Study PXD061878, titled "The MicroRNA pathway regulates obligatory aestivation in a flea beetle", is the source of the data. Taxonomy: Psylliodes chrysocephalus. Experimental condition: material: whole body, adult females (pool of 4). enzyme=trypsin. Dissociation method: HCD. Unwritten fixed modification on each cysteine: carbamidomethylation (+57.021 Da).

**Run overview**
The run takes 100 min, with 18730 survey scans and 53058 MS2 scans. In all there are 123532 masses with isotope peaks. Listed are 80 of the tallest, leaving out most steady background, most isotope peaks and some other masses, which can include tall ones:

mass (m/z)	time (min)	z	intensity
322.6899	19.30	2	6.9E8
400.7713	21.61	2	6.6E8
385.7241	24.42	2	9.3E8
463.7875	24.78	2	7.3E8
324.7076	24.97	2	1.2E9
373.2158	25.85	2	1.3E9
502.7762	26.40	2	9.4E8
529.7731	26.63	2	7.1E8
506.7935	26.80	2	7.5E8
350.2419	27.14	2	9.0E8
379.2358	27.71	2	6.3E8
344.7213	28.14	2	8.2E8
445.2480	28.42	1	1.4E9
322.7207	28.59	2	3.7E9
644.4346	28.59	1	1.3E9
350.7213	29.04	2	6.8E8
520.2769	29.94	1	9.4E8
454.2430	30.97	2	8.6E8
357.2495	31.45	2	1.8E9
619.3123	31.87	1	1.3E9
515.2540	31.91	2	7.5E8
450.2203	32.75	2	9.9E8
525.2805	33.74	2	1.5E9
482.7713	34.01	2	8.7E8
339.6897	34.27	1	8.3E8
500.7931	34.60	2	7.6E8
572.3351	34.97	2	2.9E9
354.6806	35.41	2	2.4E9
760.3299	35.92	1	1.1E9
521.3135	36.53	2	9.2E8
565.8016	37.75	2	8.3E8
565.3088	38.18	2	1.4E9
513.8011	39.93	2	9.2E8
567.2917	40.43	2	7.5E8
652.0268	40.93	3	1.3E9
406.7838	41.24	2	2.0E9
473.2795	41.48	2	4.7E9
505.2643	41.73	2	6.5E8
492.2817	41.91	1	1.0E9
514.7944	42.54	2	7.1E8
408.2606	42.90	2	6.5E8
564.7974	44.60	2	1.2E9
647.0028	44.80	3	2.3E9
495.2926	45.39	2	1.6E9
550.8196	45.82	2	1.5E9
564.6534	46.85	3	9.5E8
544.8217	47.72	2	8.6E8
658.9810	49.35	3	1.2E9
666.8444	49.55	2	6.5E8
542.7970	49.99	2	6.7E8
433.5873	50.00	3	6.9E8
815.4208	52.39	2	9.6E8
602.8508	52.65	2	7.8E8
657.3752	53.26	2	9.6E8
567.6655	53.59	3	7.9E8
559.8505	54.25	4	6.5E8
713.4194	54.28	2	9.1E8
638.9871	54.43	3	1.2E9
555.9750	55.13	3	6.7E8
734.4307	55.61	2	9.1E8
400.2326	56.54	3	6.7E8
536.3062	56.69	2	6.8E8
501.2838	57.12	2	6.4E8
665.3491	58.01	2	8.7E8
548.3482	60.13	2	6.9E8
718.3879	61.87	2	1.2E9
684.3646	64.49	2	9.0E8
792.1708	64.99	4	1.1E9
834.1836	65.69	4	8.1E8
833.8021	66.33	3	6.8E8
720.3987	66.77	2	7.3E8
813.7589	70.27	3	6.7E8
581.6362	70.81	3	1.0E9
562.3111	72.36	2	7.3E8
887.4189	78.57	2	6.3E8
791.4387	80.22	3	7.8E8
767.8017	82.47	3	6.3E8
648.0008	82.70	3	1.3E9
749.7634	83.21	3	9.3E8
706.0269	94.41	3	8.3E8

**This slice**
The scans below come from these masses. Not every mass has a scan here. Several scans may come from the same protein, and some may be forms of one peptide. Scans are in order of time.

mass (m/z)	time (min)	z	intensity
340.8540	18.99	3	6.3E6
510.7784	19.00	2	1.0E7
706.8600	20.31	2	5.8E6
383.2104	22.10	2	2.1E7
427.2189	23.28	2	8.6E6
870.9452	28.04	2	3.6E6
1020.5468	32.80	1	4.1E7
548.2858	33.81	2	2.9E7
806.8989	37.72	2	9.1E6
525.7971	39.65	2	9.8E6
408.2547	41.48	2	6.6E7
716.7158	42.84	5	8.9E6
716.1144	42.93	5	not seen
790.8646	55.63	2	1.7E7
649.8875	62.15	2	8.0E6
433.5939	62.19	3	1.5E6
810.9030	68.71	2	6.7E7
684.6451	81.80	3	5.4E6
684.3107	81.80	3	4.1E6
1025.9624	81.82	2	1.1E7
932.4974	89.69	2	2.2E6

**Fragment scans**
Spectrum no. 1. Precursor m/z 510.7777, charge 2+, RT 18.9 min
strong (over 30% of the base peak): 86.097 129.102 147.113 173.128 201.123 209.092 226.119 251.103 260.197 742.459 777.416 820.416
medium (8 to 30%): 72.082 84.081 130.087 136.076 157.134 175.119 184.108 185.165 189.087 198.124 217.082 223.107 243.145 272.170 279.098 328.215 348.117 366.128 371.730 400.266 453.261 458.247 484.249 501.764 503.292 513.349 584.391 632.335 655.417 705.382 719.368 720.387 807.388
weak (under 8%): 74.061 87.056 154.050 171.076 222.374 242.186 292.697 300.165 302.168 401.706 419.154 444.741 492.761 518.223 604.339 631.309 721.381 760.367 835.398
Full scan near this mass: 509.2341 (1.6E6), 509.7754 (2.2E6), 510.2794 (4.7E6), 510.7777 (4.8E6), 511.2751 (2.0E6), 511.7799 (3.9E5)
Identified fragments: 175.119 (y1 +R), 272.170 (y2 +P), 400.266 (y3 +K), 513.349 (y4 +L), 584.391 (y5 +A), 292.697 (y5^2+), 655.417 (y6 +A), 328.215 (y6^2+), 742.459 (y7 +S), 371.730 (y7^2+), 453.261 (y8^2+ +Y), 279.098 (b2 +DY), 366.128 (b3 +S), 348.117 (b3-H2O), 419.154 (b4-H2O), 251.103 (a2), 501.764 (parent-H2O^2+), 84.081 (imm(K-NH3)), 86.097 (imm(L/I)), 136.076 (imm(Y))
Call: DYSAALKPR
Match confidence: secure, 99%
Other possibilities: none
Protein: chitinase (PSYICH_LOCUS11737, A0A9P0CX17)

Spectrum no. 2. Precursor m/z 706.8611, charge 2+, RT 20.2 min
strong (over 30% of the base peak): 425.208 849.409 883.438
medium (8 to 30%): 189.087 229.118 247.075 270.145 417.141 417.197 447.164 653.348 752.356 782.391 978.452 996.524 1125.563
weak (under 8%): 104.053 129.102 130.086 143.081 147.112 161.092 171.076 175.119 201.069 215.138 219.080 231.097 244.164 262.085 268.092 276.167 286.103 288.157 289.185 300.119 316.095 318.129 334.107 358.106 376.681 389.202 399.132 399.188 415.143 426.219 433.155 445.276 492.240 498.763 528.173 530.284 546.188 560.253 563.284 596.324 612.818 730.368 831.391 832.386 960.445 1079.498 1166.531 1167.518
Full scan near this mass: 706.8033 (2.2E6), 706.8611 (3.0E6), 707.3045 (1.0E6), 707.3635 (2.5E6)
Identified fragments: 175.119 (y1 +R), 426.219 (y3 +NH), 596.324 (y5 +GI), 653.348 (y6 +G), 782.391 (y7 +E), 883.438 (y8 +T), 996.524 (y9 +I), 498.763 (y9^2+), 1125.563 (y10 +E), 563.284 (y10^2+), 612.818 (y11^2+ +V), 189.087 (b2 +ST), 288.157 (b3 +V), 417.197 (b4 +E), 530.284 (b5 +I), 171.076 (b2-H2O), 270.145 (b3-H2O), 399.188 (b4-H2O), 161.092 (a2), 389.202 (a4)
Call: STVEITEGGINHR
Match confidence: secure, 99%
Other possibilities: none
Protein: Uncharacterized protein (PSYICH_LOCUS6262, A0A9P0GD61)
Probable co-eluting peptide: MDSTEPPYSETR (2+), giving 247.075 (b2), 276.167 (y2), 334.107 (b3), 492.240 (y4), 752.356 (y6), 849.409 (y7), 978.452 (y8), 1079.498 (y9), 1166.531 (y10)

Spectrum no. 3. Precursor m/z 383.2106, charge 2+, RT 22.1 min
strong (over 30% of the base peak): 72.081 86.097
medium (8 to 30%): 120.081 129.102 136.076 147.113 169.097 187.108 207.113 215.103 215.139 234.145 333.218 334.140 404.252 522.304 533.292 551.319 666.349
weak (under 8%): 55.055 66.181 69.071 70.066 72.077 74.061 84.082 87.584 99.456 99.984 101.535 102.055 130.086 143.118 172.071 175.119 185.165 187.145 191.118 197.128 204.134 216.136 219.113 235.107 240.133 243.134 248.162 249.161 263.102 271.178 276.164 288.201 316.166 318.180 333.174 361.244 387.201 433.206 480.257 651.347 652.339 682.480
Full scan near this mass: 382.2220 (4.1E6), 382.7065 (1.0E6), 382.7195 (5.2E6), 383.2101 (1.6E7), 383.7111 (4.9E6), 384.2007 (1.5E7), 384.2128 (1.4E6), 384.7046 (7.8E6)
Identified fragments: 147.113 (y1 +K), 234.145 (y2 +S), 333.218 (y3 +V), 404.252 (y4 +A), 551.319 (y5 +F), 276.164 (y5^2+), 666.349 (y6 +D), 215.103 (b2 +VD), 433.206 (b4 +FA), 129.102 (y1-H2O), 130.086 (y1-NH3), 216.136 (y2-H2O), 187.108 (a2), 191.118 (int. FA-CO), 219.113 (int. FA), 235.107 (int. DF-CO), 263.102 (int. DF), 318.180 (int. FAV), 334.140 (int. DFA), 72.081 (imm(V)), 84.082 (imm(K-NH3)), 120.081 (imm(F))
Call: VDFAVSK
Match confidence: secure, 99%
Other possibilities: none
Protein: chitinase (PSYICH_LOCUS11737, A0A9P0CX17)

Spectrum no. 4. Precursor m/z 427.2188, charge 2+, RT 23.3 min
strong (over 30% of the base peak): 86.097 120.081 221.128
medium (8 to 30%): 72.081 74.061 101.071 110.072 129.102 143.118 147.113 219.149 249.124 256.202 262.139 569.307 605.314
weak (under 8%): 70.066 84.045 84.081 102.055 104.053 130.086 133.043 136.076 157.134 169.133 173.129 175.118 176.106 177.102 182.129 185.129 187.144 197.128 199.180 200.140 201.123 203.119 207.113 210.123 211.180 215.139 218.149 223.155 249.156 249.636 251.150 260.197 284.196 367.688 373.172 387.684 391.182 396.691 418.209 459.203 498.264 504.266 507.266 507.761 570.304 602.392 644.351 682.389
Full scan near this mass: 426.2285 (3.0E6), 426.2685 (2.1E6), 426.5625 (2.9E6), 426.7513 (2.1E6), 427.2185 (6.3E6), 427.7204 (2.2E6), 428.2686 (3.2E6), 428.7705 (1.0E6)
Identified fragments: 147.113 (y1 +K), 262.139 (y2 +D), 391.182 (y3 +E), 504.266 (y4 +L), 605.314 (y5 +T), 249.124 (b2 +TF), 129.102 (y1-H2O), 130.086 (y1-NH3), 373.172 (y3-H2O), 367.688 (y6-H2O^2+), 74.061 (a1), 221.128 (a2), 418.209 (parent-H2O^2+), 187.144 (int. TL-CO), 197.128 (int. TL-H2O), 215.139 (int. TL), 84.045 (imm(E-H2O)), 84.081 (imm(K-NH3)), 86.097 (imm(L/I)), 102.055 (imm(E)), 120.081 (imm(F))
Call: TFTLEDK
Match confidence: secure, 99%
Other possibilities: none
Protein: chitinase (PSYICH_LOCUS11737, A0A9P0CX17)

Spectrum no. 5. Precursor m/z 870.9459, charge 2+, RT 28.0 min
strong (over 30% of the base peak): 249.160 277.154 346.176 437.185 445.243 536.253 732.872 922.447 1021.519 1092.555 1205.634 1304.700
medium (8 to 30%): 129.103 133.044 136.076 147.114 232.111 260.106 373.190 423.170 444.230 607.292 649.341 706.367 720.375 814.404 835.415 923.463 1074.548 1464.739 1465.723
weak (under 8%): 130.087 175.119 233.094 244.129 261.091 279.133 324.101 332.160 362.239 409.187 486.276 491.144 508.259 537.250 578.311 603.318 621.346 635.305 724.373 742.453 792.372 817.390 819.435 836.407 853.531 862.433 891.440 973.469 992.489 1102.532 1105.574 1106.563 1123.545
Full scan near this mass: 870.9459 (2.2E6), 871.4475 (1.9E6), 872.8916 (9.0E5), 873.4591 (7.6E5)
Identified fragments: 147.114 (y1 +K), 362.239 (y3 +SK), 578.311 (y5 +SE), 706.367 (y6 +Q), 835.415 (y7 +E), 922.447 (y8 +S), 1021.519 (y9 +V), 1092.555 (y10 +A), 1205.634 (y11 +L), 603.318 (y11^2+), 1304.700 (y12 +V), 1464.739 (y13 +C), 732.872 (y13^2+), 814.404 (y14^2+ +Y), 277.154 (b2 +IY), 437.185 (b3 +C), 536.253 (b4 +V), 649.341 (b5 +L), 720.375 (b6 +A), 819.435 (b7 +V), 129.103 (y1-H2O), 130.087 (y1-NH3), 1074.548 (y10-H2O), 249.160 (a2), 409.187 (a3), 508.259 (a4), 621.346 (a5), 862.433 (parent-NH3^2+), 232.111 (int. CV-CO), 260.106 (int. CV), 324.101 (int. YC), 373.190 (int. CVL), 423.170 (int. YCV), 444.230 (int. CVLA), 133.044 (imm(C(cam))), 136.076 (imm(Y))
Call: IYCVLAVSEQSESKK
Match confidence: secure, 99%
Other possibilities: none
Protein: Uncharacterized protein (PSYICH_LOCUS6262, A0A9P0GD61)

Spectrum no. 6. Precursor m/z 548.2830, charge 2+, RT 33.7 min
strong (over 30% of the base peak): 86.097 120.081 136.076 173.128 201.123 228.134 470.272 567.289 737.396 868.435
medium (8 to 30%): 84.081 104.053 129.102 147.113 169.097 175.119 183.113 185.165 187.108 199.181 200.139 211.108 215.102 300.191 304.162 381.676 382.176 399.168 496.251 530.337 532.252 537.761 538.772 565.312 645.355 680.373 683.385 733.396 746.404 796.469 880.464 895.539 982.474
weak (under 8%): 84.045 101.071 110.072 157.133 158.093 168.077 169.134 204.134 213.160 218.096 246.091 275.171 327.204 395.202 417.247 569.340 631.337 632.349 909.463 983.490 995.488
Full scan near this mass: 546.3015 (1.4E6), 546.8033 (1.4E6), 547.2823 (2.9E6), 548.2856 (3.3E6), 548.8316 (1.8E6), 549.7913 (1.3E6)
Identified fragments: 175.119 (y1 +R), 395.202 (y3 +YG), 496.251 (y4 +T), 567.289 (y5 +A), 680.373 (y6 +L), 737.396 (y7 +G), 868.435 (y8 +M), 982.474 (y9 +N), 228.134 (b2 +IN), 158.093 (y1-NH3), 211.108 (b2-NH3), 399.168 (b4-NH3), 200.139 (a2), 218.096 (int. NM-CO), 246.091 (int. NM), 86.097 (imm(L/I)), 104.053 (imm(M)), 136.076 (imm(Y))
Call: INMGLATYGR
Match confidence: secure, 99%
Other possibilities: none
Protein: chitinase (PSYICH_LOCUS11737, A0A9P0CX17)

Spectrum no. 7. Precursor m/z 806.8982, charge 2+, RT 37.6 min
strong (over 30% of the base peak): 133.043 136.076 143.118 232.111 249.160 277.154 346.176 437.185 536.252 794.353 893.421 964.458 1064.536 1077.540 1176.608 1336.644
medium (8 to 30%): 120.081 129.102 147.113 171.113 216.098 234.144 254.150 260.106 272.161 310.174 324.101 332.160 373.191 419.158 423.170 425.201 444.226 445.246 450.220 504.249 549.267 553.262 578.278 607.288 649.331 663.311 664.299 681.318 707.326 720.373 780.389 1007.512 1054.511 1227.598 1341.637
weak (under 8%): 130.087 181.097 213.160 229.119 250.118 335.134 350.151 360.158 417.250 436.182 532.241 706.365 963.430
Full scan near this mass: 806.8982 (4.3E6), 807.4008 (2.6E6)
Against scan 5, the neutral mass is about 128.10 Da lighter. Shared peaks include that scan's b2, b3, b4, b5, b6 and y1. Moved by the same mass: scan 5's y3 to 234.144 (y2 here), y5 to 450.220 (y4 here), y6 to 578.278 (y5 here), y7 to 707.326 (y6 here), y8 to 794.353 (y7 here).
Identified fragments: 147.113 (y1 +K), 234.144 (y2 +S), 450.220 (y4 +SE), 578.278 (y5 +Q), 707.326 (y6 +E), 794.353 (y7 +S), 893.421 (y8 +V), 964.458 (y9 +A), 1077.540 (y10 +L), 1176.608 (y11 +V), 1336.644 (y12 +C), 277.154 (b2 +IY), 437.185 (b3 +C), 536.252 (b4 +V), 649.331 (b5 +L), 720.373 (b6 +A), 129.102 (y1-H2O), 130.087 (y1-NH3), 249.160 (a2), 143.118 (int. AV-CO), 171.113 (int. AV), 213.160 (int. VL), 216.098 (int. QS), 232.111 (int. CV-CO), 260.106 (int. CV), 324.101 (int. YC), 373.191 (int. CVL), 423.170 (int. YCV), 444.226 (int. CVLA), 133.043 (imm(C(cam))), 136.076 (imm(Y))
Call: IYCVLAVSEQSESK
Match confidence: secure, 99%
Other possibilities: none
Protein: Uncharacterized protein (PSYICH_LOCUS6262, A0A9P0GD61)

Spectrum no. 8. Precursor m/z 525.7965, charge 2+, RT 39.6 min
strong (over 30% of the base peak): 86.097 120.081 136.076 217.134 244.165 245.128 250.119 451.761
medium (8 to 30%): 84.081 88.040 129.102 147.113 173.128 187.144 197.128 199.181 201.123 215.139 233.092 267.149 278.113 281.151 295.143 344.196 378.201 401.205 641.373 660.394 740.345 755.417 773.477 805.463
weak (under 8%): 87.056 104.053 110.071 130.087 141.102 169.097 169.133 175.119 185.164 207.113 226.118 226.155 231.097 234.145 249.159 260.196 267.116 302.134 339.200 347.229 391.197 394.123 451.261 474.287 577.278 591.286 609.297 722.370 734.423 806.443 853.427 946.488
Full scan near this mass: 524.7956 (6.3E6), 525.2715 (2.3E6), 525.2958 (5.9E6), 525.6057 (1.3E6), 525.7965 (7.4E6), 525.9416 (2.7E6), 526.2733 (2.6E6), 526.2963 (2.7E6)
Identified fragments: 147.113 (y1 +K), 260.196 (y2 +I), 474.287 (y4 +DV), 660.394 (y6 +SV), 773.477 (y7 +I), 278.113 (b2 +NY), 391.197 (b3 +I), 129.102 (y1-H2O), 130.087 (y1-NH3), 87.056 (a1), 250.119 (a2), 302.134 (int. SVD), 401.205 (int. SVDV), 84.081 (imm(K-NH3)), 86.097 (imm(L/I)), 88.040 (imm(D)), 136.076 (imm(Y))
Call: NYISVDVIK
Match confidence: secure, 98%
Other possibilities: none
Protein: Beta-hexosaminidase (PSYICH_LOCUS8899, A0A9P0GGE2)

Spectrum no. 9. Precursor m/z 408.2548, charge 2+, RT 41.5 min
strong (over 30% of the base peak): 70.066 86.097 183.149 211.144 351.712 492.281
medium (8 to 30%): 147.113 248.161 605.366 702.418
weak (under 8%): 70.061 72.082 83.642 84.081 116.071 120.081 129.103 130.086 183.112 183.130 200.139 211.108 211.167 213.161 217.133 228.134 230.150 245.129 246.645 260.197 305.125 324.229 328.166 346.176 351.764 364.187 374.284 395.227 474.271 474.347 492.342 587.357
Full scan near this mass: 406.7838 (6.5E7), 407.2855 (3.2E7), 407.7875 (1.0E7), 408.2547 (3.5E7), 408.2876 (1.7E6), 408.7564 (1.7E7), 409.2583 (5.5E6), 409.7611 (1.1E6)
Identified fragments: 147.113 (y1 +K), 248.161 (y2 +T), 395.227 (y3 +F), 492.281 (y4 +P), 246.645 (y4^2+), 605.366 (y5 +I), 702.418 (y6 +P), 351.712 (y6^2+), 211.144 (b2 +LP), 324.229 (b3 +I), 129.103 (y1-H2O), 130.086 (y1-NH3), 230.150 (y2-H2O), 474.271 (y4-H2O), 587.357 (y5-H2O), 183.149 (a2), 217.133 (int. PF-CO), 245.129 (int. PF), 328.166 (int. PFT-H2O), 346.176 (int. PFT), 70.066 (imm(P)), 84.081 (imm(K-NH3)), 86.097 (imm(L/I)), 120.081 (imm(F))
Call: LPIPFTK
Match confidence: secure, 99%
Other possibilities: none
Protein: Uncharacterized protein (PSYICH_LOCUS6262, A0A9P0GD61)

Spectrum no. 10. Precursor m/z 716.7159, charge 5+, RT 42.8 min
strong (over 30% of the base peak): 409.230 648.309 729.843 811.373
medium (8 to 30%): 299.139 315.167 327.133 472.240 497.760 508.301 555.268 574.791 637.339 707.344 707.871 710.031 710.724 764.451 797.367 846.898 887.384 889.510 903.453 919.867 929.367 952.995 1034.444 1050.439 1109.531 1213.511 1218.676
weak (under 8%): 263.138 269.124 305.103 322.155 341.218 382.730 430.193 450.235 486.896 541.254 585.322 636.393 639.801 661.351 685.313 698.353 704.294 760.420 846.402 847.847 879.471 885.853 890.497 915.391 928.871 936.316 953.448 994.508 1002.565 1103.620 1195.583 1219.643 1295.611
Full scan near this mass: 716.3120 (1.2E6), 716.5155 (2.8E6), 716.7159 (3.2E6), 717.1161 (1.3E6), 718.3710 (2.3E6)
Identified fragments: 409.230 (y3 +PHR), 508.301 (y4 +V), 636.393 (y5 +K), 764.451 (y6 +Q), 382.730 (y6^2+), 879.471 (y7 +D), 994.508 (y8 +D), 497.760 (y8^2+), 1109.531 (y9 +D), 555.268 (y9^2+), 1295.611 (y10 +W), 648.309 (y10^2+), 729.843 (y11^2+ +Y), 486.896 (y11^3+), 811.373 (y12^2+ +Y), 541.254 (y12^3+), 315.167 (b4), 928.871 (b17^2+), 639.801 (y10-NH3^2+), 704.294 (b7-NH3), 919.867 (b17-H2O^2+), 263.138 (int. VY), 299.139 (int. YY-CO), 327.133 (int. YY), 929.367 (b17^2+ isotope)
Call: GSLGYNEICEHYSGSDSVYYWDDDQKVPHR as its M+3 isotope
Match confidence: probable, 85%
Other possibilities: none
Protein: chitinase (PSYICH_LOCUS11737, A0A9P0CX17)

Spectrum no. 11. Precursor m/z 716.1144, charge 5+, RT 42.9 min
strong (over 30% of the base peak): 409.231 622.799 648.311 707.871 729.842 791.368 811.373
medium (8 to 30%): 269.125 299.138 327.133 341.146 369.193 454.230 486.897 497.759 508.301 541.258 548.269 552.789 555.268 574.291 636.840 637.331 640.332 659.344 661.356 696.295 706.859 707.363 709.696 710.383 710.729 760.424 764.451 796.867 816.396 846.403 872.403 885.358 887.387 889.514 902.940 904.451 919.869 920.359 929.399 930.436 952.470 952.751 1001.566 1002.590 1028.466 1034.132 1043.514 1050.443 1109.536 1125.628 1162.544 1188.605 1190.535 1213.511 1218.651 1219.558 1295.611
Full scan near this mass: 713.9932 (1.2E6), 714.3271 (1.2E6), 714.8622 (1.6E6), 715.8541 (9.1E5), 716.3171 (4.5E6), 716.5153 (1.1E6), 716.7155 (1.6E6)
Identified fragments: 409.231 (y3 +PHR), 508.301 (y4 +V), 764.451 (y6 +QK), 497.759 (y8^2+ +DD), 1109.536 (y9 +D), 555.268 (y9^2+), 1295.611 (y10 +W), 648.311 (y10^2+), 729.842 (y11^2+ +Y), 486.897 (y11^3+), 811.373 (y12^2+ +Y), 952.751 (y23^3+), 885.358 (b16^2+), 816.396 (b8-H2O), 919.869 (b17-H2O^2+), 920.359 (b17-NH3^2+), 299.138 (int. YY-CO), 327.133 (int. YY)
Call: GSLGYNEICEHYSGSDSVYYWDDDQKVPHR
Match confidence: probable, 90%
Other possibilities: none
Protein: chitinase (PSYICH_LOCUS11737, A0A9P0CX17)

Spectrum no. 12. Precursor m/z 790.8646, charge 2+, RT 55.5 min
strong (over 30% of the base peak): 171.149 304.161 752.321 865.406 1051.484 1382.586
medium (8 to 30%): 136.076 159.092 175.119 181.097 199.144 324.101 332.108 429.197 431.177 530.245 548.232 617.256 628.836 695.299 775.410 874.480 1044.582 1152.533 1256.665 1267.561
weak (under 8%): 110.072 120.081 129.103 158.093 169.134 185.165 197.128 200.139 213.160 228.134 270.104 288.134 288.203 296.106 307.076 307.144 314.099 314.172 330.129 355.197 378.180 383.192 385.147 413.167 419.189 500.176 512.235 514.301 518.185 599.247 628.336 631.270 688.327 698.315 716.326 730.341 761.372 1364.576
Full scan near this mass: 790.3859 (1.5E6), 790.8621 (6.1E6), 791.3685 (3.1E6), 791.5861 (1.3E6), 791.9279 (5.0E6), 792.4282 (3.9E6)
Identified fragments: 175.119 (y1 +R), 304.161 (y2 +E), 419.189 (y3 +D), 548.232 (y4 +E), 695.299 (y5 +F), 752.321 (y6 +G), 865.406 (y7 +I), 1051.484 (y8 +W), 1152.533 (y9 +T), 1267.561 (y10 +D), 1382.586 (y11 +D), 199.144 (b2 +VV), 314.172 (b3 +D), 429.197 (b4 +D), 530.245 (b5 +T), 716.326 (b6 +W), 158.093 (y1-NH3), 1364.576 (y11-H2O), 512.235 (b5-H2O), 698.315 (b6-H2O), 171.149 (a2), 688.327 (a6), 288.134 (int. TW), 314.099 (int. DDT-H2O), 330.129 (int. VDD), 332.108 (int. DDT), 431.177 (int. VDDT), 518.185 (int. DDTW), 120.081 (imm(F)), 159.092 (imm(W))
Call: VVDDTWIGFEDER
Match confidence: secure, 99%
Other possibilities: none
Protein: chitinase (PSYICH_LOCUS11737, A0A9P0CX17)

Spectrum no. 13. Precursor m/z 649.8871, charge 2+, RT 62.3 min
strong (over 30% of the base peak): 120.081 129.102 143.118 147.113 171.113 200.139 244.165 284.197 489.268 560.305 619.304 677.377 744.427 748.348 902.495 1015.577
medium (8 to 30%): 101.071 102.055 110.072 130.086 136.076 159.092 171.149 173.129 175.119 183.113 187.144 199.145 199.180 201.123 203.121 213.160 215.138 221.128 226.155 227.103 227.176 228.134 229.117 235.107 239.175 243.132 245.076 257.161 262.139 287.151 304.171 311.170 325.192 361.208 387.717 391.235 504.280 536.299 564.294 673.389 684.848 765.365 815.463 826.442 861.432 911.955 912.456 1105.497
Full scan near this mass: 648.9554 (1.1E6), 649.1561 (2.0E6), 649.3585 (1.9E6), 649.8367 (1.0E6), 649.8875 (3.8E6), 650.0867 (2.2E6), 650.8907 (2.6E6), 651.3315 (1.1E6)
Identified fragments: 147.113 (y1 +K), 262.139 (y2 +D), 361.208 (y3 +V), 489.268 (y5 +GA), 560.305 (y6 +A), 673.389 (y7 +L), 744.427 (y8 +A), 815.463 (y9 +A), 902.495 (y10 +S), 1015.577 (y11 +L), 171.113 (b2 +GL), 284.197 (b3 +L), 129.102 (y1-H2O), 130.086 (y1-NH3), 143.118 (a2), 228.134 (int. GAV)
Call: GLLLSAALAGAVDK
Match confidence: secure, 99%
Other possibilities: none
Protein: chitinase (PSYICH_LOCUS11737, A0A9P0CX17)

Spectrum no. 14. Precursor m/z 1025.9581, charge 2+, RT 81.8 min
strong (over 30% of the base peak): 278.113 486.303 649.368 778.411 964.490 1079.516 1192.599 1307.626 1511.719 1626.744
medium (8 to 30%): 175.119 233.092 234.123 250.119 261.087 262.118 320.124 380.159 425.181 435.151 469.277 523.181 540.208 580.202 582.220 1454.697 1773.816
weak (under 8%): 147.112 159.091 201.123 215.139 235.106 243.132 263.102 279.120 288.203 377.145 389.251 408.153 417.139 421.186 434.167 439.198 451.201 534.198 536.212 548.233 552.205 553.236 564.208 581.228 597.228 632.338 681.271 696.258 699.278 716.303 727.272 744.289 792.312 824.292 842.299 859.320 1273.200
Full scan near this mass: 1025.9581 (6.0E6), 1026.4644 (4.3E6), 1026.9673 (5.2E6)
Identified fragments: 175.119 (y1 +R), 288.203 (y2 +L), 389.251 (y3 +T), 486.303 (y4 +P), 649.368 (y5 +Y), 778.411 (y6 +E), 964.490 (y7 +W), 1079.516 (y8 +D), 1192.599 (y9 +I), 1307.626 (y10 +D), 1454.697 (y11 +F), 1511.719 (y12 +G), 1626.744 (y13 +D), 1773.816 (y14 +F), 278.113 (b2 +YN), 425.181 (b3 +F), 540.208 (b4 +D), 597.228 (b5 +G), 859.320 (b7 +FD), 469.277 (y4-NH3), 632.338 (y5-NH3), 261.087 (b2-NH3), 408.153 (b3-NH3), 523.181 (b4-NH3), 580.202 (b5-NH3), 727.272 (b6-NH3), 842.299 (b7-NH3), 250.119 (a2), 215.139 (int. TL), 234.123 (int. NF-CO), 235.106 (int. FD-CO), 262.118 (int. NF), 263.102 (int. FD), 320.124 (int. FDG), 377.145 (int. NFD), 434.167 (int. NFDG), 435.151 (int. DGFD), 159.091 (imm(W))
Call: YNFDGFDIDWEYPTLR
Match confidence: secure, 99%
Other possibilities: none
Protein: chitinase (PSYICH_LOCUS11737, A0A9P0CX17)

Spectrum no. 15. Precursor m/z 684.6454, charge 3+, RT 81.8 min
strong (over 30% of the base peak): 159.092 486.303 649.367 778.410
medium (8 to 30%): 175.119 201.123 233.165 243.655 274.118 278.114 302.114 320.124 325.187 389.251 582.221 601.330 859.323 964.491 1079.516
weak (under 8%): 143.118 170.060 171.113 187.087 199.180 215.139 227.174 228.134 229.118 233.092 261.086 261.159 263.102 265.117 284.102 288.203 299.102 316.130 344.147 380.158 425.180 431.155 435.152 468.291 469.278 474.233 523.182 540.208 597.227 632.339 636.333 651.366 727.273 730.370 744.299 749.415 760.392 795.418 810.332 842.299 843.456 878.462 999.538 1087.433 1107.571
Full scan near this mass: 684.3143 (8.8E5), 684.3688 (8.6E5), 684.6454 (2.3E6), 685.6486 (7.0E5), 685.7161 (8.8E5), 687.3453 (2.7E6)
Identified fragments: 175.119 (y1 +R), 288.203 (y2 +L), 389.251 (y3 +T), 486.303 (y4 +P), 243.655 (y4^2+), 649.367 (y5 +Y), 325.187 (y5^2+), 778.410 (y6 +E), 964.491 (y7 +W), 1079.516 (y8 +D), 278.114 (b2 +YN), 425.180 (b3 +F), 540.208 (b4 +D), 597.227 (b5 +G), 744.299 (b6 +F), 859.323 (b7 +D), 1087.433 (b9 +ID), 468.291 (y4-H2O), 469.278 (y4-NH3), 632.339 (y5-NH3), 760.392 (y6-H2O), 474.233 (y7-NH3^2+), 261.086 (b2-NH3), 523.182 (b4-NH3), 727.273 (b6-NH3), 842.299 (b7-NH3), 201.123 (int. DI-CO), 215.139 (int. TL), 229.118 (int. DI), 263.102 (int. FD), 274.118 (int. DW-CO), 302.114 (int. DW), 316.130 (int. WE), 320.124 (int. FDG), 344.147 (int. DID), 431.155 (int. DWE), 435.152 (int. DGFD), 159.092 (imm(W))
Call: YNFDGFDIDWEYPTLR as its M+1 isotope
Match confidence: secure, 99%
Other possibilities: none
Protein: chitinase (PSYICH_LOCUS11737, A0A9P0CX17)

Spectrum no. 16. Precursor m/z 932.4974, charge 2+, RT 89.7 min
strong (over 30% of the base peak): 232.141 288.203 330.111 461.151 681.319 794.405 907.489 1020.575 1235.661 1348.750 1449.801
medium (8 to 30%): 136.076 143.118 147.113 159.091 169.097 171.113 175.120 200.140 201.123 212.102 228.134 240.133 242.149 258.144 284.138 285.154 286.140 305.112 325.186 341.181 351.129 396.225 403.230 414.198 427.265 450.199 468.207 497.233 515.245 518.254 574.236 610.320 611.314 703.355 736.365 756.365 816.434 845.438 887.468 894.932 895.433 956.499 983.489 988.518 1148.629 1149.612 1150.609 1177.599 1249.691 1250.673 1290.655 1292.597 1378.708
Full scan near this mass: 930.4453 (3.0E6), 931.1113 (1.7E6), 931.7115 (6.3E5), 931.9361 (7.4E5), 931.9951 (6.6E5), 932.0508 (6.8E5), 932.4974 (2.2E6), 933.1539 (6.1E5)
Identified fragments: 175.120 (y1 +R), 288.203 (y2 +L), 403.230 (y3 +D), 518.254 (y4 +D), 681.319 (y5 +Y), 794.405 (y6 +I), 907.489 (y7 +I), 1020.575 (y8 +L), 1148.629 (y9 +Q), 1235.661 (y10 +S), 1348.750 (y11 +L), 1449.801 (y12 +T), 286.140 (b3 +N[Deamidated]GL), 414.198 (b4 +Q), 515.245 (b5 +T), 956.499 (b9), 497.233 (b5-H2O), 610.320 (b6-H2O), 258.144 (a3), 143.118 (int. GL-CO), 171.113 (int. GL), 201.123 (int. LS), 242.149 (int. LQ), 136.076 (imm(Y))
Call: N[Deamidated]GLQTLSQLIIYDDLR as its M+1 isotope
Match confidence: probable, 90%
Other possibilities: none
Protein: Beta-hexosaminidase (PSYICH_LOCUS8899, A0A9P0GGE2)

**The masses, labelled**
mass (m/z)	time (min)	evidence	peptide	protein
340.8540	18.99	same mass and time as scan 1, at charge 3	DYSAALKPR	chitinase (A0A9P0CX17)
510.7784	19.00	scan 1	DYSAALKPR	chitinase (A0A9P0CX17)
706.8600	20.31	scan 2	STVEITEGGINHR	Uncharacterized protein (A0A9P0GD61)
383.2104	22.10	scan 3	VDFAVSK	chitinase (A0A9P0CX17)
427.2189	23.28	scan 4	TFTLEDK	chitinase (A0A9P0CX17)
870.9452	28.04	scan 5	IYCVLAVSEQSESKK	Uncharacterized protein (A0A9P0GD61)
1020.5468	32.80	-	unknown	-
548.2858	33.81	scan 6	INMGLATYGR	chitinase (A0A9P0CX17)
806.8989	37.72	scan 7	IYCVLAVSEQSESK	Uncharacterized protein (A0A9P0GD61)
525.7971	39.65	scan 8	NYISVDVIK	Beta-hexosaminidase (A0A9P0GGE2)
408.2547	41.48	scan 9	LPIPFTK	Uncharacterized protein (A0A9P0GD61)
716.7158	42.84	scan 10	GSLGYNEICEHYSGSDSVYYWDDDQKVPHR as its M+3 isotope	chitinase (A0A9P0CX17)
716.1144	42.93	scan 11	GSLGYNEICEHYSGSDSVYYWDDDQKVPHR	chitinase (A0A9P0CX17)
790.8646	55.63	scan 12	VVDDTWIGFEDER	chitinase (A0A9P0CX17)
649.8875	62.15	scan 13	GLLLSAALAGAVDK	chitinase (A0A9P0CX17)
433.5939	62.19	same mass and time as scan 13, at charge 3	GLLLSAALAGAVDK	chitinase (A0A9P0CX17)
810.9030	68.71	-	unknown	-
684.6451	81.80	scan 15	YNFDGFDIDWEYPTLR as its M+1 isotope	chitinase (A0A9P0CX17)
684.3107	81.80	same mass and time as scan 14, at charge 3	YNFDGFDIDWEYPTLR	chitinase (A0A9P0CX17)
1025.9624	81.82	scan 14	YNFDGFDIDWEYPTLR	chitinase (A0A9P0CX17)
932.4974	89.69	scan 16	N[Deamidated]GLQTLSQLIIYDDLR as its M+1 isotope	Beta-hexosaminidase (A0A9P0GGE2)

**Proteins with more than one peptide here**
- Scans 1, 3, 4, 6, 10, 11, 12, 13, 14 and 15: 8 peptides of chitinase (PSYICH_LOCUS11737, A0A9P0CX17). These scans cover residues 143-158, 175-197, 269-285, 308-350 and 356-362 of its 404 residues.
- Scans 2, 5, 7 and 9: 4 peptides of Uncharacterized protein (PSYICH_LOCUS6262, A0A9P0GD61). These scans cover residues 55-61 and 74-101 of its 125 residues.
- Scans 8 and 16: 2 peptides of Beta-hexosaminidase (PSYICH_LOCUS8899, A0A9P0GGE2). These scans cover residues 205-220 and 249-257 of its 546 residues.